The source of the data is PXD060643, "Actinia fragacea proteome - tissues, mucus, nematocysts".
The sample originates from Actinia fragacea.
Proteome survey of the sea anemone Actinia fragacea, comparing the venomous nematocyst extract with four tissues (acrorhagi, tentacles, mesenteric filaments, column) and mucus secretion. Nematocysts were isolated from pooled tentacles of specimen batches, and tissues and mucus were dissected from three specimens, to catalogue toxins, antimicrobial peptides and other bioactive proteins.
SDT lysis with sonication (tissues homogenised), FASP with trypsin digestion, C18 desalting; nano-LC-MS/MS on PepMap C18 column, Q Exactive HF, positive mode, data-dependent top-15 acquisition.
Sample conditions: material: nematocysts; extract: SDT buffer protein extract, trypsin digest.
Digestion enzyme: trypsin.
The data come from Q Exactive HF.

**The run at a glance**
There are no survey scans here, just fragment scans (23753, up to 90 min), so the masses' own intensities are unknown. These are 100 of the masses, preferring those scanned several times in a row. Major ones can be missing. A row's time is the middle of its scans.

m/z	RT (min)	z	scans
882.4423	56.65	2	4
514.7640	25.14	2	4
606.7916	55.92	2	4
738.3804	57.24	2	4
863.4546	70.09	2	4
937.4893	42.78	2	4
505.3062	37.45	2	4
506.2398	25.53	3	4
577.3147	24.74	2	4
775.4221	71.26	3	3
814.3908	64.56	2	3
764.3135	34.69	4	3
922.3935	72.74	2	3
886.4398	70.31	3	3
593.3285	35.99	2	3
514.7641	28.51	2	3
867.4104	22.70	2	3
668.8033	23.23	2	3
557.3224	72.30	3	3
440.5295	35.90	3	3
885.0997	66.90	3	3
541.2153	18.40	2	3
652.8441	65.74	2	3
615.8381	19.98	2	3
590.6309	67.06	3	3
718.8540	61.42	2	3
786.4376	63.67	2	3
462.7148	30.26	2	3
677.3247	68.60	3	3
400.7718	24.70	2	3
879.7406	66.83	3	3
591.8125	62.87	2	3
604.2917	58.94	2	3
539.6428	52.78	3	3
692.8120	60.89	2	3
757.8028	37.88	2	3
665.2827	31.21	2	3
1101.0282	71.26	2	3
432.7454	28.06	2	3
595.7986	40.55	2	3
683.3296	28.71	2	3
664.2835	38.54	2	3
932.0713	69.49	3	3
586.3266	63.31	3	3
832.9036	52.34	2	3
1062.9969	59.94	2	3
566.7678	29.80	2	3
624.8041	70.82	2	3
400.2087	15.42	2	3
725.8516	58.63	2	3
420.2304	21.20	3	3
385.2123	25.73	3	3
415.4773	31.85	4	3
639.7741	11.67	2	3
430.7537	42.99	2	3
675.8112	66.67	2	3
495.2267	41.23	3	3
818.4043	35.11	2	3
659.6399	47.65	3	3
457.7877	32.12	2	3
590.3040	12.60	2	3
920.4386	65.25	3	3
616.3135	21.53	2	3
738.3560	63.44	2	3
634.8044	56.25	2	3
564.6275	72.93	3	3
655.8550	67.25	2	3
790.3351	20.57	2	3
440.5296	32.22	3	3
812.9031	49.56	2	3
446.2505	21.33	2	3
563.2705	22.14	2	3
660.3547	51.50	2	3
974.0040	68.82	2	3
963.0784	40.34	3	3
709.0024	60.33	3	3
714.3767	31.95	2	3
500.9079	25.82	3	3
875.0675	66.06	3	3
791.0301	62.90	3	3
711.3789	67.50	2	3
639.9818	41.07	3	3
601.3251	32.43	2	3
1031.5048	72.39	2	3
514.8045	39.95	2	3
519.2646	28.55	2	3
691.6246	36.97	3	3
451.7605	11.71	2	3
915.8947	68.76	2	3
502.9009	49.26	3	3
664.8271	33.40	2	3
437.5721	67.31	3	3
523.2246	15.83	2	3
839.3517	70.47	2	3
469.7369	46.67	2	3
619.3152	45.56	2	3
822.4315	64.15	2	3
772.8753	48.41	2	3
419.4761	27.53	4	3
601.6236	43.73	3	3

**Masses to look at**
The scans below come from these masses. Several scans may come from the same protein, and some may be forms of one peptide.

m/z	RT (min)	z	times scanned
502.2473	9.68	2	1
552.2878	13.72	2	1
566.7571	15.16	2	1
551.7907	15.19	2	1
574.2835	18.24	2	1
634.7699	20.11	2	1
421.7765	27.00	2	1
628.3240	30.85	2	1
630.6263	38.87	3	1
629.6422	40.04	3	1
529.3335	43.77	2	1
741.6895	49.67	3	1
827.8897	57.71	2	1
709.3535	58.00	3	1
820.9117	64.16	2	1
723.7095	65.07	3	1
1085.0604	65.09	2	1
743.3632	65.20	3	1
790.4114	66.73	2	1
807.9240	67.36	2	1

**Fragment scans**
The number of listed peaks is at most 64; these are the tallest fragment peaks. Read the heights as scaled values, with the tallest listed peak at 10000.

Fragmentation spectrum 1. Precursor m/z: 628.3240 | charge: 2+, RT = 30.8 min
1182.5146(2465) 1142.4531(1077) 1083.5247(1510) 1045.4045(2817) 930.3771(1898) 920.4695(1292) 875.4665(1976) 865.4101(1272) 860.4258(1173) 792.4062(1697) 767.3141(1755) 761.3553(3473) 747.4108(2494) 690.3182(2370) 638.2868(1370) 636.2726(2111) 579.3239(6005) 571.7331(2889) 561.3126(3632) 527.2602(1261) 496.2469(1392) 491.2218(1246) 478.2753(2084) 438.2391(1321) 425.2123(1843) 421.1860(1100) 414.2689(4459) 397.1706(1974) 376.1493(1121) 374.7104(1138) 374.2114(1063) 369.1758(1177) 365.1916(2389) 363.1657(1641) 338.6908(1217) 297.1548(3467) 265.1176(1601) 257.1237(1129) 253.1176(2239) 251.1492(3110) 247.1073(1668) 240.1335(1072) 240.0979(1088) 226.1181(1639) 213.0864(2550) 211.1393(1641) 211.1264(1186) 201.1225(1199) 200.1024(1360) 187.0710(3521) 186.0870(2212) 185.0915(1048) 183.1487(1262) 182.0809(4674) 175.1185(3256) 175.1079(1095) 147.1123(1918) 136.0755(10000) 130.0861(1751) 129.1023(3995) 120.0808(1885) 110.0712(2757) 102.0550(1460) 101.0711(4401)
Matched peaks: imm(Q) = 101.0711, imm(H) = 110.0712, imm(Y) = 136.0755, y1 = 182.0809, b2 = 251.1492, y2 = 253.1176, internal PAQ = 297.1548, b6++ = 338.6908, y3-H2O = 363.1657, b3 = 365.1916, b7++ = 374.2114, internal PAQQ = 425.2123, b8++ = 438.2391, b4 = 478.2753, y4-H2O = 491.2218, internal PAQQA = 496.2469, b5-H2O = 561.3126, b5 = 579.3239, b7 = 747.4108, b8 = 875.4665
Top candidate: LHNLTPAQQAY (confident)

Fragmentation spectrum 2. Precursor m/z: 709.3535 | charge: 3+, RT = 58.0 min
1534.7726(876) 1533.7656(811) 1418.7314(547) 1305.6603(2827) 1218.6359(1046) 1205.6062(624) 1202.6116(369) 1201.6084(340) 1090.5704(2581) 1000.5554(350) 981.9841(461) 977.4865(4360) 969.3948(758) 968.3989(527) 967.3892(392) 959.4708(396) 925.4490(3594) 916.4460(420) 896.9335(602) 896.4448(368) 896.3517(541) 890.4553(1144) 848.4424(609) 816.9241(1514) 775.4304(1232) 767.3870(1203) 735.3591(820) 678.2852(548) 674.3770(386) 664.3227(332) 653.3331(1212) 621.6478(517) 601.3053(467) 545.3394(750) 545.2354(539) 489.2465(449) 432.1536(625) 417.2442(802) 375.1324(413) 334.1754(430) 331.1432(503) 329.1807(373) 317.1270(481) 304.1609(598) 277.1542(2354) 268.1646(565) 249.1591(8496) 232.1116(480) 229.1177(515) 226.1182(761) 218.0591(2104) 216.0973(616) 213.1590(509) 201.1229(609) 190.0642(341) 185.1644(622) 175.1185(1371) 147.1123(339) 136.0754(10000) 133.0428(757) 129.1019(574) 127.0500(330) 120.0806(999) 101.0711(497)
Matched peaks: imm(Q) = 101.0711, imm(C(cam)) = 133.0428, imm(Y) = 136.0754, y1 = 175.1185, internal GC(+57.02)-CO = 190.0642, internal LS = 201.1229, internal SQ = 216.0973, internal GC(+57.02) = 218.0591, internal DL = 229.1177, a2 = 249.1591, b2 = 277.1542, internal GC(+57.02)V = 317.1270, y5-NH3++ = 329.1807, internal LGC(+57.02) = 331.1432, b3 = 334.1754, internal C(+57.02)VD = 375.1324, y3 = 417.2442, internal GC(+57.02)VD = 432.1536, y8++ = 489.2465, y4 = 545.3394, y10-NH3++ = 601.3053, y11++ = 653.3331, y5 = 674.3770, y13++ = 767.3870, y6 = 775.4304, y14++ = 816.9241, y7 = 890.4553, y15++ = 896.9335, y16-H2O++ = 916.4460, y16++ = 925.4490, y8-H2O = 959.4708, y8 = 977.4865, y17++ = 981.9841, y9 = 1090.5704, y10-NH3 = 1201.6084, y10-NH3 isotope = 1202.6116, y10 = 1218.6359, y11 = 1305.6603, y12 = 1418.7314, y13 = 1533.7656, y13 isotope = 1534.7726
Top candidate: YLGC(+57.02)VDLSQLSDTEKVE(+14.02)R (leaning) / YLGC(+57.02)VDLSQLSDTEK(+14.02)VER (doubtful)
Too few site-determining ions to place the modification firmly.

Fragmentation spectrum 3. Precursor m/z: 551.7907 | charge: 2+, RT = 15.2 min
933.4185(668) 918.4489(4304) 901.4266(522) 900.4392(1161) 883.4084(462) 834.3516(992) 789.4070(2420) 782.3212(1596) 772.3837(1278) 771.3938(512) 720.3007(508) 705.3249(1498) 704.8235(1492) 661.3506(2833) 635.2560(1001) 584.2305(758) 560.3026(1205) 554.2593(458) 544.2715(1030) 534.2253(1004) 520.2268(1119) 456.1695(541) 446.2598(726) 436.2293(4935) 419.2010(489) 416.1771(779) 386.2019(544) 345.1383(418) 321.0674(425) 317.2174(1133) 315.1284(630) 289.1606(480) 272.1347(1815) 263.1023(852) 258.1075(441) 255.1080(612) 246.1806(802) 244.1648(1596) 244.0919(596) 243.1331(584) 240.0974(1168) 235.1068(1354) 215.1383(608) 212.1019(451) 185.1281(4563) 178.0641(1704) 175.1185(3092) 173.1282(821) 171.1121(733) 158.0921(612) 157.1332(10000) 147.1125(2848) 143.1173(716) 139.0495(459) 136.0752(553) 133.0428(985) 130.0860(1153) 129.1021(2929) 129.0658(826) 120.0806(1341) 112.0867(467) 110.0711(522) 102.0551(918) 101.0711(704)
Matched peaks: imm(Q) = 101.0711, imm(E) = 102.0551, y1-H2O = 129.1021, y1-NH3 = 130.0860, internal AV-CO = 143.1173, y1 = 147.1125, a2 = 157.1332, internal AV = 171.1121, b2 = 185.1281, internal LE-CO = 215.1383, internal EQ-H2O = 240.0974, internal LE = 243.1331, internal NE = 244.0919, y2 = 246.1806, internal EQ = 258.1075, internal NEA = 315.1284, y3 = 317.2174, internal TNE = 345.1383, y7-H2O++ = 386.2019, internal TNEA = 416.1771, y4 = 446.2598, y5 = 560.3026, y6 = 661.3506, y7-H2O = 771.3938, y7-NH3 = 772.3837, y7 = 789.4070, y8-H2O = 900.4392, y8-NH3 = 901.4266, y8 = 918.4489
Top candidate: ALEQTNEAVK (confident)

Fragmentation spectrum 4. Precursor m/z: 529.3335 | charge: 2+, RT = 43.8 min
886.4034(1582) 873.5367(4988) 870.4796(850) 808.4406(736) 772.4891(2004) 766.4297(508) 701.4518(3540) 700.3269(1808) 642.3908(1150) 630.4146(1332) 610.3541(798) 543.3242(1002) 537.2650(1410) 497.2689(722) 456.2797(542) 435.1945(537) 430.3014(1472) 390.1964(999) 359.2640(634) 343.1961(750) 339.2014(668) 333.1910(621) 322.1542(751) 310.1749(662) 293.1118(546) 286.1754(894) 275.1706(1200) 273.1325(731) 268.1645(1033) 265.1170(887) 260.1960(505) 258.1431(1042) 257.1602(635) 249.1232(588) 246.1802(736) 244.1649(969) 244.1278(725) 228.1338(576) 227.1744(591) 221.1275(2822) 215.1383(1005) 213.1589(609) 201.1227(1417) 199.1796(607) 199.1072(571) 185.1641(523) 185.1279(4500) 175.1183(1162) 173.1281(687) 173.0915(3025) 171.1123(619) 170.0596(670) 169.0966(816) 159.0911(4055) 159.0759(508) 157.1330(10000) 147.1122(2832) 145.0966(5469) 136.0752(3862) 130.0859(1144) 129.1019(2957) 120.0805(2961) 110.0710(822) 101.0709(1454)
Matched peaks: y1-H2O = 129.1019, y1-NH3 = 130.0859, y1 = 147.1122, a2 = 157.1330, b2 = 185.1279, internal TAA = 244.1278, y2 = 246.1802, b3-H2O = 268.1645, b3 = 286.1754, b4-H2O = 339.2014, internal AATV = 343.1961, y3 = 359.2640, y4 = 430.3014, b7-H2O = 610.3541, y6 = 630.4146, y7 = 701.4518, y8 = 772.4891, y9 = 873.5367
Top candidate: AITAATVALVK (confident)

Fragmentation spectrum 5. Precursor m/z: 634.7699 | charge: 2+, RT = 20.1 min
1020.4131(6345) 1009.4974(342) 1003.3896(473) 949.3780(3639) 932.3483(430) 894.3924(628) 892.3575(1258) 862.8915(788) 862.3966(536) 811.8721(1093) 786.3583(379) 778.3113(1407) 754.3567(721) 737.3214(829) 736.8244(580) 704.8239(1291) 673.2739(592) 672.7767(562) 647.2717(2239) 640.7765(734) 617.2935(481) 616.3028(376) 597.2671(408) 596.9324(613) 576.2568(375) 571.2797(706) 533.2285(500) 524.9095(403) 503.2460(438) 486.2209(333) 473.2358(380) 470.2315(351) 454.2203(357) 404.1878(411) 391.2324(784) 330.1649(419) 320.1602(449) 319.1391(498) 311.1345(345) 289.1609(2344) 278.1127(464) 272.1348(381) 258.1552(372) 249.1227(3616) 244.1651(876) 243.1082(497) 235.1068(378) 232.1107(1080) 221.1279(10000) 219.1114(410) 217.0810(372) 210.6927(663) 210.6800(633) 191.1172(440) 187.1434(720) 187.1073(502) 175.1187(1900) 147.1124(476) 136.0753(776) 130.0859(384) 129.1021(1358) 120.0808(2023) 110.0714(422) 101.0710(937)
Matched peaks: imm(F) = 120.0808, y1 = 175.1187, internal FA-CO = 191.1172, internal FA = 219.1114, a2 = 221.1279, internal AGN = 243.1082, b2 = 249.1227, y2-NH3 = 272.1348, y2 = 289.1609, b3 = 320.1602, y3 = 404.1878, y4 = 533.2285, y5 = 647.2717, y6 = 778.3113, y7 = 892.3575, y8-NH3 = 932.3483, y8 = 949.3780, y9-NH3 = 1003.3896, y9 = 1020.4131
Top candidate: TFAGNMNEDNR (confident)

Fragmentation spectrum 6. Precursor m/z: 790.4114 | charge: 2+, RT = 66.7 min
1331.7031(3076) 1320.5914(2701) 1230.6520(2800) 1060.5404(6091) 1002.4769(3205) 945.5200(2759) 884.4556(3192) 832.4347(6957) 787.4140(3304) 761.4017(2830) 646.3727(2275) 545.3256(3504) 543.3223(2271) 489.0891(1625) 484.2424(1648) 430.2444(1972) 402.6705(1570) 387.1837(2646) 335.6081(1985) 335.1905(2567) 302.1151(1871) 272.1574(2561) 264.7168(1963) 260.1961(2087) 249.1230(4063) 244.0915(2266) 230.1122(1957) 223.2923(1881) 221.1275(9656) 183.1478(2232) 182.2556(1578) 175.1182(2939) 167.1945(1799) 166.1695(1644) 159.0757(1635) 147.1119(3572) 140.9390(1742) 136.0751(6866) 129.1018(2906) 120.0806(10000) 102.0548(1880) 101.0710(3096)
Matched peaks: imm(F) = 120.0806, y1-H2O = 129.1018, y1 = 147.1119, internal TG = 159.0757, a2 = 221.1275, b2 = 249.1230, internal TGL = 272.1574, y3 = 335.1905, internal TGLD = 387.1837, y5 = 545.3256, y6 = 646.3727, y7 = 761.4017, y8 = 832.4347, y9 = 945.5200, y10 = 1060.5404, y12 = 1230.6520, y13 = 1331.7031
Top candidate: TFTGLDLADTPLTSK (confident)

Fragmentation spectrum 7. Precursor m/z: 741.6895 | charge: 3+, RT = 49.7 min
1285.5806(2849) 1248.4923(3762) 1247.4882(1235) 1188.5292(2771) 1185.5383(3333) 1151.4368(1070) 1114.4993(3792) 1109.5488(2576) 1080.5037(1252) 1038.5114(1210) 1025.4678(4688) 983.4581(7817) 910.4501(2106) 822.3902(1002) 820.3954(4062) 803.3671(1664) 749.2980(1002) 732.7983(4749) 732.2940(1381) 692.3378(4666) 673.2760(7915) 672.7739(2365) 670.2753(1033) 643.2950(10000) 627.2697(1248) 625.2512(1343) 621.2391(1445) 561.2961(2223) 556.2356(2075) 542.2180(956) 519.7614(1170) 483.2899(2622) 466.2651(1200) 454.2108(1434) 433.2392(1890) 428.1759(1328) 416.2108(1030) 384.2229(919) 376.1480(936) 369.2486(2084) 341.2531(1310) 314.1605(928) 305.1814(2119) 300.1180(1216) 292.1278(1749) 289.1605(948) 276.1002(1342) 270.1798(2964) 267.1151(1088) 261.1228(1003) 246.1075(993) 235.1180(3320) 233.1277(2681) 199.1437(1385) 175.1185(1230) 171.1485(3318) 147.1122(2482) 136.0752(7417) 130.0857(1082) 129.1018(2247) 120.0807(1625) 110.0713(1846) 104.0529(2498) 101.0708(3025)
Matched peaks: imm(Q) = 101.0708, imm(M) = 104.0529, y1-H2O = 129.1018, y1-NH3 = 130.0857, imm(Y) = 136.0752, y1 = 147.1122, internal VV-CO = 171.1485, internal VV = 199.1437, b3 = 270.1798, internal YQ = 292.1278, internal PSD = 300.1180, y3 = 305.1814, a4 = 341.2531, b4 = 369.2486, y4-NH3 = 416.2108, internal PSDQ = 428.1759, y4 = 433.2392, b5-NH3 = 466.2651, b5 = 483.2899, internal PSDQQ = 556.2356, y5 = 561.2961, internal PSDQQA = 627.2697, y6 = 692.3378, y7-NH3 = 803.3671, y7 = 820.3954, b9 = 910.4501, y8 = 983.4581, b10 = 1038.5114, b11 = 1109.5488, y9 = 1114.4993, y10 = 1185.5383
Top candidate: IGVVNPSDQQAMYQMQQSAK (confident)

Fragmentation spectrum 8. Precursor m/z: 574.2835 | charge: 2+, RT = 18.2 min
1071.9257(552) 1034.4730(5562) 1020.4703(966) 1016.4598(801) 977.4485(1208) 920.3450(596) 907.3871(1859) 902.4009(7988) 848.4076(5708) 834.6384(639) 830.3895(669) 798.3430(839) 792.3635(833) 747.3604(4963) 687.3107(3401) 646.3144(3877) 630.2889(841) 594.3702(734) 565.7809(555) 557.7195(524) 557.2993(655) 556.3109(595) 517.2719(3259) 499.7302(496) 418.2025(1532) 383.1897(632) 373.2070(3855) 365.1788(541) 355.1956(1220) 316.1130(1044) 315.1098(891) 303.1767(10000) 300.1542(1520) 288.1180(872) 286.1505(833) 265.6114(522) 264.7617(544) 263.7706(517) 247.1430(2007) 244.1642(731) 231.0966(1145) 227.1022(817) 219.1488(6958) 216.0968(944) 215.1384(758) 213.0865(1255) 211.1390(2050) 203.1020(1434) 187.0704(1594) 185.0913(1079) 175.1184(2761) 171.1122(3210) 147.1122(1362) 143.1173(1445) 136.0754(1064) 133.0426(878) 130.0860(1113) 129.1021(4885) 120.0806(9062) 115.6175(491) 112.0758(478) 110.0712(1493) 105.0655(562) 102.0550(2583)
Matched peaks: imm(E) = 102.0550, a2 = 143.1173, b2 = 171.1122, y1 = 175.1184, y2-NH3 = 286.1505, internal GET = 288.1180, b3 = 300.1542, y2 = 303.1767, y6-H2O++ = 365.1788, b4-H2O = 383.1897, y3 = 418.2025, y4 = 517.2719, y5 = 646.3144, y6 = 747.3604, y7-H2O = 830.3895, y7 = 848.4076, y8 = 977.4485, y9-H2O = 1016.4598, y9 = 1034.4730
Top candidate: LGETTEVDQR (confident)

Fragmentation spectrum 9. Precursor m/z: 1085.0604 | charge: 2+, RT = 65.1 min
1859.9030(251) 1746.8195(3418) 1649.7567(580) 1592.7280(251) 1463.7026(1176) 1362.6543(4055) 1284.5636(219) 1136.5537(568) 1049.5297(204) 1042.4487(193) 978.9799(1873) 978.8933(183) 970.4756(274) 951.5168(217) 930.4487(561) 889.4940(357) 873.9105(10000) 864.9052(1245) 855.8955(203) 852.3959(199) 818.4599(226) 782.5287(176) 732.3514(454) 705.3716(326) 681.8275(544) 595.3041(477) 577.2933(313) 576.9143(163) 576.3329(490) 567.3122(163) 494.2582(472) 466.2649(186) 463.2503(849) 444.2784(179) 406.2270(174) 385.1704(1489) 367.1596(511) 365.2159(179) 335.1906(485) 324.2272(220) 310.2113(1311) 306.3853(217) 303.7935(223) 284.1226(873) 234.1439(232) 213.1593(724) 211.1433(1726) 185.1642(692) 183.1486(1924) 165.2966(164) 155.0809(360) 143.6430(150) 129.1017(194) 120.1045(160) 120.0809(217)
Matched peaks: y1-H2O = 129.1017, internal PG = 155.0809, internal PL-CO = 183.1486, a2 = 185.1642, internal PL = 211.1433, b2 = 213.1593, y2 = 234.1439, internal PGE = 284.1226, b3 = 310.2113, y3 = 335.1906, internal PLPG = 365.2159, internal PGET = 385.1704, y4 = 406.2270, y5 = 463.2503, internal PLPGE = 494.2582, y6 = 576.3329, internal PLPGET = 595.3041, y13++ = 681.8275, y7 = 705.3716, y14++ = 732.3514, y8 = 818.4599, y17-H2O++ = 864.9052, y17++ = 873.9105, y9 = 889.4940, y18++ = 930.4487, y19-NH3++ = 970.4756, y19++ = 978.9799, y10 = 1049.5297, y11 = 1136.5537, y13 = 1362.6543, y14 = 1463.7026, y15 = 1592.7280, y16 = 1649.7567, y17 = 1746.8195, y18 = 1859.9030
Top candidate: LVPLPGETPESC(+57.02)ALELGATSK (confident)

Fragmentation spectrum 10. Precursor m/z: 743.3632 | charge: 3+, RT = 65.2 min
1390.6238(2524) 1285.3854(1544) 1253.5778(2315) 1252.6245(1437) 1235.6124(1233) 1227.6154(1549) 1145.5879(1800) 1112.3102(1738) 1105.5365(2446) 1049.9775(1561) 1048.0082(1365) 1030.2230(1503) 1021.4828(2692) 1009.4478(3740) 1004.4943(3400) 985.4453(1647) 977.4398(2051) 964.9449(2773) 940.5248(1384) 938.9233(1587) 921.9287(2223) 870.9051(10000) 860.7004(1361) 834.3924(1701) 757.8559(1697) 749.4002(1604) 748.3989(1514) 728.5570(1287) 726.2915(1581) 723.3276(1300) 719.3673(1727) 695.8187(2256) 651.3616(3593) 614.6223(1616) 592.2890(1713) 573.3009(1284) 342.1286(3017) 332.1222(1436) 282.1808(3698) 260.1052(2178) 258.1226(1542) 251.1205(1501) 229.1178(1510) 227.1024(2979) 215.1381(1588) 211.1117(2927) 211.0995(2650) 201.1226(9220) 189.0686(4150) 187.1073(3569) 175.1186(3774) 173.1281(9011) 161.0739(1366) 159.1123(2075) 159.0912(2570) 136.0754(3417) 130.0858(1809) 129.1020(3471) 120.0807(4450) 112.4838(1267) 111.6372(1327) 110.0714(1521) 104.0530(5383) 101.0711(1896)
Matched peaks: imm(Q) = 101.0711, imm(F) = 120.0807, y1-H2O = 129.1020, y1-NH3 = 130.0858, a2 = 159.1123, b2 = 187.1073, b3-H2O = 282.1808, internal PED = 342.1286, y6 = 719.3673, y13++ = 757.8559, y7 = 834.3924, y15++ = 870.9051, y17++ = 964.9449, y9 = 1004.4943, y18++ = 1021.4828, y10 = 1105.5365, y11 = 1252.6245
Top candidate: VSLSTPEDFFTAVDKQDSNK (fairly confident)
Probably co-isolated: MGASTEYVHMLNATMC(+57.02)AVSR [z=3] - y1 = 175.1186, b2 = 189.0686, b3 = 260.1052, y5 = 592.2890, y6 = 723.3276, y9 = 1009.4478, y11 = 1253.5778

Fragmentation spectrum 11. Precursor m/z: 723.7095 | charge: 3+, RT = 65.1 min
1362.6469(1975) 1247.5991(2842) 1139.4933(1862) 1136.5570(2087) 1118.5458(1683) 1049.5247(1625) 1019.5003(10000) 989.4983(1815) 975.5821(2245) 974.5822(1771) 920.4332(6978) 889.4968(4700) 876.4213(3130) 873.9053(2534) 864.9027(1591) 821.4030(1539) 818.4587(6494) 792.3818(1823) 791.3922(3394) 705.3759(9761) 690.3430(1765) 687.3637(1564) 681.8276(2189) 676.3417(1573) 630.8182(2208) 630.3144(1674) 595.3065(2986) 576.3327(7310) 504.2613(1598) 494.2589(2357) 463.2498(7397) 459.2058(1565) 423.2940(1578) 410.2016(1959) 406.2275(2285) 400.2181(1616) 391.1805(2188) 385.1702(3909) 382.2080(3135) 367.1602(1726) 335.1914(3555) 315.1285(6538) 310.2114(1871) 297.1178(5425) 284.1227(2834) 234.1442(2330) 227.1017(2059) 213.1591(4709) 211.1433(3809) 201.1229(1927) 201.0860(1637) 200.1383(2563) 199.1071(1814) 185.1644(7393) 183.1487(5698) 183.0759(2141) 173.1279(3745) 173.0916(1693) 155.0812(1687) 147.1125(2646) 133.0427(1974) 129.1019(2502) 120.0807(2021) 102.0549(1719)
The same neutral mass as scan 9, in a different charge state and at about the same time. The peaks in common include scan 9's y7, y8, y9, y10, y11, y13, y13++ and y17++.
Matched peaks: imm(E) = 102.0549, y1-H2O = 129.1019, imm(C(cam)) = 133.0427, y1 = 147.1125, internal PG = 155.0812, internal AT = 173.0916, internal PL-CO = 183.1487, a2 = 185.1644, internal TP = 199.1071, internal PL = 211.1433, b2 = 213.1591, internal PE = 227.1017, y2 = 234.1442, internal PGE = 284.1227, b3 = 310.2114, y3 = 335.1914, internal PGET = 385.1702, y4 = 406.2275, b4 = 423.2940, y5 = 463.2498, internal PLPGE = 494.2589, y6 = 576.3327, internal PLPGET = 595.3065, y13++ = 681.8276, y7-H2O = 687.3637, y7 = 705.3759, y8 = 818.4587, y17-H2O++ = 864.9027, y17++ = 873.9053, y9 = 889.4968, y20-H2O++ = 1019.5003, y10 = 1049.5247, y11-H2O = 1118.5458, y11 = 1136.5570, y12-H2O = 1247.5991, y13 = 1362.6469
Top candidate: LVPLPGETPESC(+57.02)ALELGATSK (confident)
Probably co-isolated: EANIVETWIDEK [z=2] - b2 = 201.0860, b3 = 315.1285, y3 = 391.1805, y4 = 504.2613, y5 = 690.3430, y6 = 791.3922, y7 = 920.4332

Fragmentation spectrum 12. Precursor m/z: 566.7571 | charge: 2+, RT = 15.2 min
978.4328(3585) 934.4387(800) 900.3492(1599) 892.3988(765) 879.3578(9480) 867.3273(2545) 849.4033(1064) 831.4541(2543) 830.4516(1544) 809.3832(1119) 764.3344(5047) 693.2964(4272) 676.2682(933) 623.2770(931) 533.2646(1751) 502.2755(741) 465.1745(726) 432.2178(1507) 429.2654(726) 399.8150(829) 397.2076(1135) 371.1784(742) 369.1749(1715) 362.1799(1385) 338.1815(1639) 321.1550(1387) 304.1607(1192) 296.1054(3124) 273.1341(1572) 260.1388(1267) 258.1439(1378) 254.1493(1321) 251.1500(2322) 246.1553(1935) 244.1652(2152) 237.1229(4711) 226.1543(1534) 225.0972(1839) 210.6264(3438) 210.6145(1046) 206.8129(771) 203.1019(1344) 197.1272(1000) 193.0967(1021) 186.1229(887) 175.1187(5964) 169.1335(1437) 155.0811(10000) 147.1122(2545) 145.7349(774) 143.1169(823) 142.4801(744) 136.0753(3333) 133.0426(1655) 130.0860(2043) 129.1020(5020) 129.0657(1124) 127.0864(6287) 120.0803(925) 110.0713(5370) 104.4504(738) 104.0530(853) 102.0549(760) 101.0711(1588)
Matched peaks: imm(E) = 102.0549, a2 = 127.0864, imm(C(cam)) = 133.0426, b2 = 155.0811, internal PV-CO = 169.1335, y1 = 175.1187, internal PV = 197.1272, a3 = 226.1543, y2 = 246.1553, b3 = 254.1493, b4 = 369.1749, y4 = 432.2178, y5 = 533.2646, y6-NH3 = 676.2682, y6 = 693.2964, y7 = 764.3344, y8 = 879.3578, y9 = 978.4328
Top candidate: GPVDAC(+57.02)TGEAR (confident)

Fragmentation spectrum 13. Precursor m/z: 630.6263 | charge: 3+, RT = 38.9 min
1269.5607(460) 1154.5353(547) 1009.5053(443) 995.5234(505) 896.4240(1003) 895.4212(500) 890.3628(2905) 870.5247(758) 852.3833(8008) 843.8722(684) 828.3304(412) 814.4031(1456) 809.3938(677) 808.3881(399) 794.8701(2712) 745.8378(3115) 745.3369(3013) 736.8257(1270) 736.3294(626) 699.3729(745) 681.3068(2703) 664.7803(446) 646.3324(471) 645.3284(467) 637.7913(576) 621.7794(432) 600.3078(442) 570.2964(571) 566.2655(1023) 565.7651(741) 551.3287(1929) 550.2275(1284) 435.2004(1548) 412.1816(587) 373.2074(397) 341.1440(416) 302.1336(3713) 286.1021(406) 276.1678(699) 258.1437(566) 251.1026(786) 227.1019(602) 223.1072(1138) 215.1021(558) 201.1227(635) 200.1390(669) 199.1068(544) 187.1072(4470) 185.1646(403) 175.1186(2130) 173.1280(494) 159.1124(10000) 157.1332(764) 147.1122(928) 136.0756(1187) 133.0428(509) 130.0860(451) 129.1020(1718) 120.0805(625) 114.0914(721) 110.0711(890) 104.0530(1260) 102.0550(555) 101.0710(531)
Matched peaks: imm(Q) = 101.0710, imm(E) = 102.0550, imm(M) = 104.0530, a2 = 159.1124, internal SL-CO = 173.1280, y1 = 175.1186, b2 = 187.1072, internal SL = 201.1227, internal VD = 215.1021, b3 = 302.1336, internal DPQ = 341.1440, y3 = 435.2004, y4 = 550.2275, y10++ = 637.7913, y11++ = 681.3068, y12-H2O++ = 736.3294, y12-NH3++ = 736.8257, y12++ = 745.3369, y12++ isotope = 745.8378, y13++ = 794.8701, y14-NH3++ = 843.8722, y14++ = 852.3833, y7 = 890.3628
Top candidate: SVDVQSLRDPQDDMER (confident)

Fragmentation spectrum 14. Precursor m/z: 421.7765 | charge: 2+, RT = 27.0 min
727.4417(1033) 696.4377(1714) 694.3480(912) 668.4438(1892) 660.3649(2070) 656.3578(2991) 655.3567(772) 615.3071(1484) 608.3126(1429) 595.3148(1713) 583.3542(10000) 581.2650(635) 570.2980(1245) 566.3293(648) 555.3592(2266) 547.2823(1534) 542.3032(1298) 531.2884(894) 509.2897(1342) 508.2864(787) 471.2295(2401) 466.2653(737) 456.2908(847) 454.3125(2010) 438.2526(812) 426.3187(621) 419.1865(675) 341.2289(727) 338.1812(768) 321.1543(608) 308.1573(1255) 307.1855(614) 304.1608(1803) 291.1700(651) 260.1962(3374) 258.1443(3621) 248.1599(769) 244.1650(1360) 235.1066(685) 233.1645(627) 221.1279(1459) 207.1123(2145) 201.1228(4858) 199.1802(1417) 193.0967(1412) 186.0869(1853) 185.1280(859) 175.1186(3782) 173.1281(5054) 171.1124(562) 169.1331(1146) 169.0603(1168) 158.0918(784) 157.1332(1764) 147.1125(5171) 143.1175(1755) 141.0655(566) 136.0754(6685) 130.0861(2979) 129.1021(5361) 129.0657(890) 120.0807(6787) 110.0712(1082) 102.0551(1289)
Matched peaks: none
Top candidate: no confident match

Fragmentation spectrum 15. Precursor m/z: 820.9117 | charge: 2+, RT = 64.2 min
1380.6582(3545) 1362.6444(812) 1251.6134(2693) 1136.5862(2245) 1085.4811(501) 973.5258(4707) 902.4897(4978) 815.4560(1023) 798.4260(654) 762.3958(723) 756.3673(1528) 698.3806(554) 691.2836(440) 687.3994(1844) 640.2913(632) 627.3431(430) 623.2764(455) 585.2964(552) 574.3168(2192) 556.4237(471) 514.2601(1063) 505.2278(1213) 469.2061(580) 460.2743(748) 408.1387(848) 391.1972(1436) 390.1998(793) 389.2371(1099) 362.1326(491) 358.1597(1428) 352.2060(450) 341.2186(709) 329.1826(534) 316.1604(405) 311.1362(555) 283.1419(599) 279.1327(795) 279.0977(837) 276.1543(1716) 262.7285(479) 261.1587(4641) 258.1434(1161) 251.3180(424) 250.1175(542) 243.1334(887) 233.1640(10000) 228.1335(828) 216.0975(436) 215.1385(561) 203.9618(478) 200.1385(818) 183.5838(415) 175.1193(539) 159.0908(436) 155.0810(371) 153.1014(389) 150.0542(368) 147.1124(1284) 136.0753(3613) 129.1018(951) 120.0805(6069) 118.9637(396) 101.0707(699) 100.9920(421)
Matched peaks: imm(Q) = 101.0707, imm(F) = 120.0805, y1-H2O = 129.1018, imm(Y) = 136.0753, y1 = 147.1124, internal LN-CO = 200.1385, internal LE-CO = 215.1385, internal SQ = 216.0975, internal LN = 228.1335, a2 = 233.1640, internal LE = 243.1334, y2-H2O = 258.1434, b2 = 261.1587, y2 = 276.1543, internal DY = 279.0977, internal SQL = 329.1826, internal LED = 358.1597, y3 = 389.2371, b3 = 390.1998, internal EDY = 408.1387, y4 = 460.2743, b4 = 505.2278, y5 = 574.3168, y6 = 687.3994, y7-NH3 = 798.4260, y7 = 815.4560, y8 = 902.4897, y9 = 973.5258, y10 = 1136.5862, y11 = 1251.6134, y12-H2O = 1362.6444, y12 = 1380.6582
Top candidate: FLEDYASQLNAIEK (confident)

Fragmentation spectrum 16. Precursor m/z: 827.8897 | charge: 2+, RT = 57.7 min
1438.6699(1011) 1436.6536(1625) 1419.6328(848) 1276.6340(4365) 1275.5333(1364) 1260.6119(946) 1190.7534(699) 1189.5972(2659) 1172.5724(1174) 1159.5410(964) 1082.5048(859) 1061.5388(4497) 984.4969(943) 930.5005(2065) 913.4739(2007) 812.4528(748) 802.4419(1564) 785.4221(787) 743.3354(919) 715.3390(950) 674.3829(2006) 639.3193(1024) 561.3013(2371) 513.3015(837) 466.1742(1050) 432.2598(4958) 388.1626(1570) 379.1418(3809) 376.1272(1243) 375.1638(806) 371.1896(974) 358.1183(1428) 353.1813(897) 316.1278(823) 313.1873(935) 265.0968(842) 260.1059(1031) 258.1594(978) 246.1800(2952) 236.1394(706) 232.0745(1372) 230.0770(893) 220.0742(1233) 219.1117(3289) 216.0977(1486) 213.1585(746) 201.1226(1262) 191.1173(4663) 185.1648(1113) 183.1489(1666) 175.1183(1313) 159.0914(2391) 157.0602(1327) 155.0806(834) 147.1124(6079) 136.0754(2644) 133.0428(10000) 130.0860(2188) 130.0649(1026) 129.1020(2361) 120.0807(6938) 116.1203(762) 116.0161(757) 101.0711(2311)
Matched peaks: imm(Q) = 101.0711, imm(F) = 120.0807, y1-H2O = 129.1020, y1-NH3 = 130.0860, imm(C(cam)) = 133.0428, y1 = 147.1124, imm(W) = 159.0914, a2 = 191.1173, internal SQ = 216.0977, b2 = 219.1117, internal AC(+57.02) = 232.0745, y2 = 246.1800, internal QM = 260.1059, internal EW = 316.1278, internal QLE-H2O = 353.1813, internal C(+57.02)SQ-H2O = 358.1183, internal QLE = 371.1896, internal C(+57.02)SQ = 376.1272, b3 = 379.1418, internal QMQ = 388.1626, y3 = 432.2598, b4 = 466.1742, y4 = 561.3013, y5 = 674.3829, y6-NH3 = 785.4221, y6 = 802.4419, y7-NH3 = 913.4739, y7 = 930.5005, y8 = 1061.5388, y9-NH3 = 1172.5724, y9 = 1189.5972, y10 = 1276.6340, y11-NH3 = 1419.6328, y11 = 1436.6536
Top candidate: FAC(+57.02)SQMQQLEWVK (confident)

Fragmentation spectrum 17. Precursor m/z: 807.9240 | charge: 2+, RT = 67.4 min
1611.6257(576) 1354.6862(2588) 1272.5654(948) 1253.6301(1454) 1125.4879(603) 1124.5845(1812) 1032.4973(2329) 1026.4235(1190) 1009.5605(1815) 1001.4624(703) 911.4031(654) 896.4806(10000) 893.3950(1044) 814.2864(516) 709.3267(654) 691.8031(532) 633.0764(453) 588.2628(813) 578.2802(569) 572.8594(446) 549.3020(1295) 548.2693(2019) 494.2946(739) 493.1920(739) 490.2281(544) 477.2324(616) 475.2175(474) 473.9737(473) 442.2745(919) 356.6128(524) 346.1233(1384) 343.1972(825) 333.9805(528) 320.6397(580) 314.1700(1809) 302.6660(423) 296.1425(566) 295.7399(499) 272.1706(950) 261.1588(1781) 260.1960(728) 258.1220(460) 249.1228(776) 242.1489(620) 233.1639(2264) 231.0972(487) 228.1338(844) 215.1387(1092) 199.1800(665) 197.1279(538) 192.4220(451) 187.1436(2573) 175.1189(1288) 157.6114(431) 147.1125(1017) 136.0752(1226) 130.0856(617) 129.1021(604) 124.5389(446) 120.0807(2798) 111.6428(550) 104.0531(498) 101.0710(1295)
Matched peaks: imm(F) = 120.0807, y1 = 175.1189, internal TE = 231.0972, a2 = 233.1639, internal FT = 249.1228, b2 = 261.1588, y2 = 272.1706, internal TED = 346.1233, y4 = 442.2745, internal FTED = 493.1920, b5-H2O = 588.2628, y8 = 896.4806, y9 = 1009.5605, y10 = 1124.5845, y11 = 1253.6301, y12 = 1354.6862
Top candidate: IFTEDLPEVEGLPR (confident)

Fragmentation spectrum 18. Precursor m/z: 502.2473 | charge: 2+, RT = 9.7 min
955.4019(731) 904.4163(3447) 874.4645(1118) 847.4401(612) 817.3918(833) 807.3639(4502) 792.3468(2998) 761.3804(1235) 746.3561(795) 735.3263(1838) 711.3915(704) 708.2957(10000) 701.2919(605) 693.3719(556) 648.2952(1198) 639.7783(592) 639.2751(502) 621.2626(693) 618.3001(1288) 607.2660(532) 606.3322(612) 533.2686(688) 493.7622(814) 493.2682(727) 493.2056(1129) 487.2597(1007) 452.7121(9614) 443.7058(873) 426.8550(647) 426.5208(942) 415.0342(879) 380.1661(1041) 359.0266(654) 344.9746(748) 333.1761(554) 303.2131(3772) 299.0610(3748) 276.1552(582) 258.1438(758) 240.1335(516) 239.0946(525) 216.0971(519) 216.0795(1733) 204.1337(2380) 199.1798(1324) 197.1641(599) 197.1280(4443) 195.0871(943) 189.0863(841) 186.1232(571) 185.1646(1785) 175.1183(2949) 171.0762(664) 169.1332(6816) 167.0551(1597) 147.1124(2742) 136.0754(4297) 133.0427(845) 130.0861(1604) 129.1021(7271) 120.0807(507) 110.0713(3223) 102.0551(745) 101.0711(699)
Matched peaks: imm(Q) = 101.0711, imm(E) = 102.0551, y1-H2O = 129.1021, y1-NH3 = 130.0861, imm(C(cam)) = 133.0427, y1 = 147.1124, a2 = 169.1332, y2-H2O = 186.1232, b2 = 197.1280, y2 = 204.1337, internal SQ = 216.0971, y3 = 333.1761, y8-H2O++ = 443.7058, y8++ = 452.7121, y4 = 493.2056, y5 = 621.2626, internal PVSQC(+57.02)E = 701.2919, y6 = 708.2957, y7 = 807.3639, y8 = 904.4163
Top candidate: VPVSQC(+57.02)EGK (confident)

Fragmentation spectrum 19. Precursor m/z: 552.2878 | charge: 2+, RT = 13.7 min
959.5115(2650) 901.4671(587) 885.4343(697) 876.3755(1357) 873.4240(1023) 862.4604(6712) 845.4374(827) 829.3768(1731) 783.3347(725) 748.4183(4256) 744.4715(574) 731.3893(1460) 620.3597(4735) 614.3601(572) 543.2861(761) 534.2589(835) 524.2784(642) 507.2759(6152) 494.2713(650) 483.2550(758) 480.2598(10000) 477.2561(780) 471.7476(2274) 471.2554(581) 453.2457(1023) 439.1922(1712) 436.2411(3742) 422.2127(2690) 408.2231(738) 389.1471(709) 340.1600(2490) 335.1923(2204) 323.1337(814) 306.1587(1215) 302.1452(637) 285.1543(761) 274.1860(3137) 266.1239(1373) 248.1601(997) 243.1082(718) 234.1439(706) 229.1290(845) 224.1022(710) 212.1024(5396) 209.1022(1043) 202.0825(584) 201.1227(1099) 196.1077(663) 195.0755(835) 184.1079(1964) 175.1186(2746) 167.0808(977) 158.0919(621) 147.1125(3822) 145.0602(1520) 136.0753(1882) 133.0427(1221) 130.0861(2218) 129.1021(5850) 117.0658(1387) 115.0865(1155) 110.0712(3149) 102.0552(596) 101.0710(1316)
Matched peaks: imm(Q) = 101.0710, a2 = 117.0658, y1-H2O = 129.1021, y1-NH3 = 130.0861, b2 = 145.0602, y1 = 147.1125, internal PN-CO = 184.1079, internal PN = 212.1024, b3-H2O = 224.1022, internal NQ = 243.1082, y2 = 248.1601, y3 = 335.1923, internal PNQ = 340.1600, y4 = 436.2411, internal PNQL = 453.2457, y9-H2O++ = 471.2554, y9-NH3++ = 471.7476, y9++ = 480.2598, y5 = 507.2759, internal PNQLA = 524.2784, precursor-H2O++ = 543.2861, y6 = 620.3597, y7-NH3 = 731.3893, y7 = 748.4183, y8-NH3 = 845.4374, y8 = 862.4604, y9 = 959.5115
Top candidate: GSPNQLATSTK (confident)

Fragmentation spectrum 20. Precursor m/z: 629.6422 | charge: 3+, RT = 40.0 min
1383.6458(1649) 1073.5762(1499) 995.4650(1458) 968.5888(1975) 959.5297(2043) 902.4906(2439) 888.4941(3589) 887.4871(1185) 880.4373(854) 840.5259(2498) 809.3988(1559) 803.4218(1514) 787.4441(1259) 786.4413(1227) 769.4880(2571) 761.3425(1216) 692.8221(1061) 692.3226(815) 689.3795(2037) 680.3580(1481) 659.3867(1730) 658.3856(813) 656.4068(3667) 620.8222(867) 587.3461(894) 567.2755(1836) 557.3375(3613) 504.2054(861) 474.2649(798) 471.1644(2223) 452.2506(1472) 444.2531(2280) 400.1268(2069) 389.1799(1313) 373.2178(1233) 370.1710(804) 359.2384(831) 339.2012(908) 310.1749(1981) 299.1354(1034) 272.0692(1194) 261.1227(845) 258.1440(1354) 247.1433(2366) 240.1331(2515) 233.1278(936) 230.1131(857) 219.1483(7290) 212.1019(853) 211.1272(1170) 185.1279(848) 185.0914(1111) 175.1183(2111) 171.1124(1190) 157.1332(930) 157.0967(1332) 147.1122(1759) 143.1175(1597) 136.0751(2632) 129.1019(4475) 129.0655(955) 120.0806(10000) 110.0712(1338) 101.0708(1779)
Matched peaks: imm(Q) = 101.0708, imm(F) = 120.0806, y1-H2O = 129.1019, imm(Y) = 136.0751, y1 = 147.1122, a2 = 219.1483, b2 = 247.1433, y2 = 310.1749, internal PYQ = 389.1799, y4 = 452.2506, internal PYQD = 504.2054, y5 = 567.2755, y6 = 680.3580, y12++ = 692.3226, y12++ isotope = 692.8221, y7 = 809.3988, y8 = 880.4373, y9 = 995.4650, y12 = 1383.6458
Top candidate: FVEKPYQDAEIDAAYK (confident)
Probably co-isolated: EC(+57.02)QALVLAPTR [z=2] - y1 = 175.1183, y3 = 373.2178, y4 = 444.2531, y5 = 557.3375, y6 = 656.4068, y7 = 769.4880, y8 = 840.5259, y9 = 968.5888

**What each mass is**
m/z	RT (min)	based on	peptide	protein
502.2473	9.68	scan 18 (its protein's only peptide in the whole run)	VPVSQC(+57.02)EGK	ER membrane protein complex subunit 10 (A0A6P8IJV4) (rests on one peptide)
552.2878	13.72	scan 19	GSPNQLATSTK	Talin-2-like (A0A6P8IU60)
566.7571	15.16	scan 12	GPVDAC(+57.02)TGEAR	Plexin-A4-like (A0A6P8IDP2)
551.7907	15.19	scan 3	ALEQTNEAVK	Talin-2-like (A0A6P8IU60)
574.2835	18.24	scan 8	LGETTEVDQR	WASH complex subunit 4-like (A0A6P8J610)
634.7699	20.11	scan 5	TFAGNMNEDNR	Talin-2-like (A0A6P8IU60)
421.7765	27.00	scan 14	unknown	-
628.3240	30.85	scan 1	LHNLTPAQQAY	Talin-2-like (A0A6P8IU60)
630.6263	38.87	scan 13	SVDVQSLRDPQDDMER	Cytochrome b-c1 complex subunit Rieske, mitochondrial (A0A6P8IF78)
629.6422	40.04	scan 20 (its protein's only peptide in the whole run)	FVEKPYQDAEIDAAYK	Uncharacterized protein LOC116297595 (A0A6P8I2H0) (rests on one peptide)
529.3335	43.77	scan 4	AITAATVALVK	Talin-2-like (A0A6P8IU60)
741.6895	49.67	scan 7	IGVVNPSDQQAMYQMQQSAK	Talin-2-like (A0A6P8IU60)
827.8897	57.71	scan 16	FAC(+57.02)SQMQQLEWVK	alpha-mannosidase (A0A6P8J3R6)
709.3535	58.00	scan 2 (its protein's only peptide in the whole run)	YLGC(+57.02)VDLSQLSDTEKVE(+14.02)R (uncertain)	26S proteasome non-ATPase regulatory subunit 13 (A0A6P8HMC1), if the peptide is right (rests on one peptide)
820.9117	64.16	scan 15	FLEDYASQLNAIEK	WASH complex subunit 4-like (A0A6P8J610)
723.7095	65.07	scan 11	LVPLPGETPESC(+57.02)ALELGATSK	Talin-2-like (A0A6P8IU60)
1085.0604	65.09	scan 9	LVPLPGETPESC(+57.02)ALELGATSK	Talin-2-like (A0A6P8IU60)
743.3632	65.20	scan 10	VSLSTPEDFFTAVDKQDSNK	alpha-mannosidase (A0A6P8J3R6)
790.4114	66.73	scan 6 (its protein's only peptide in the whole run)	TFTGLDLADTPLTSK	uS12 prolyl 3-hydroxylase (A0A6P8HGM2) (rests on one peptide)
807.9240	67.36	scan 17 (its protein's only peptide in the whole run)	IFTEDLPEVEGLPR	Vam6/Vps39-like protein (A0A6P8IJ74) (rests on one peptide)

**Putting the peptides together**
- Scans 1, 3, 4, 5, 7, 9, 11 and 19: 7 peptides of Talin-2-like (LOC116304195, A0A6P8IU60, Actinia tenebrosa). These scans cover residues 505-515, 1097-1117, 1283-1293, 1566-1576, 1640-1659, 2173-2182 and 2378-2388 of its 2562 residues.
- Scans 8 and 15: 2 peptides of WASH complex subunit 4-like (LOC116307297, A0A6P8J610, Actinia tenebrosa). These scans cover residues 30-43 and 295-304 of its 1163 residues.
- Scans 10 and 16: 2 peptides of alpha-mannosidase (LOC116306334, A0A6P8J3R6, Actinia tenebrosa). These scans cover residues 298-310 and 491-510 of its 1062 residues.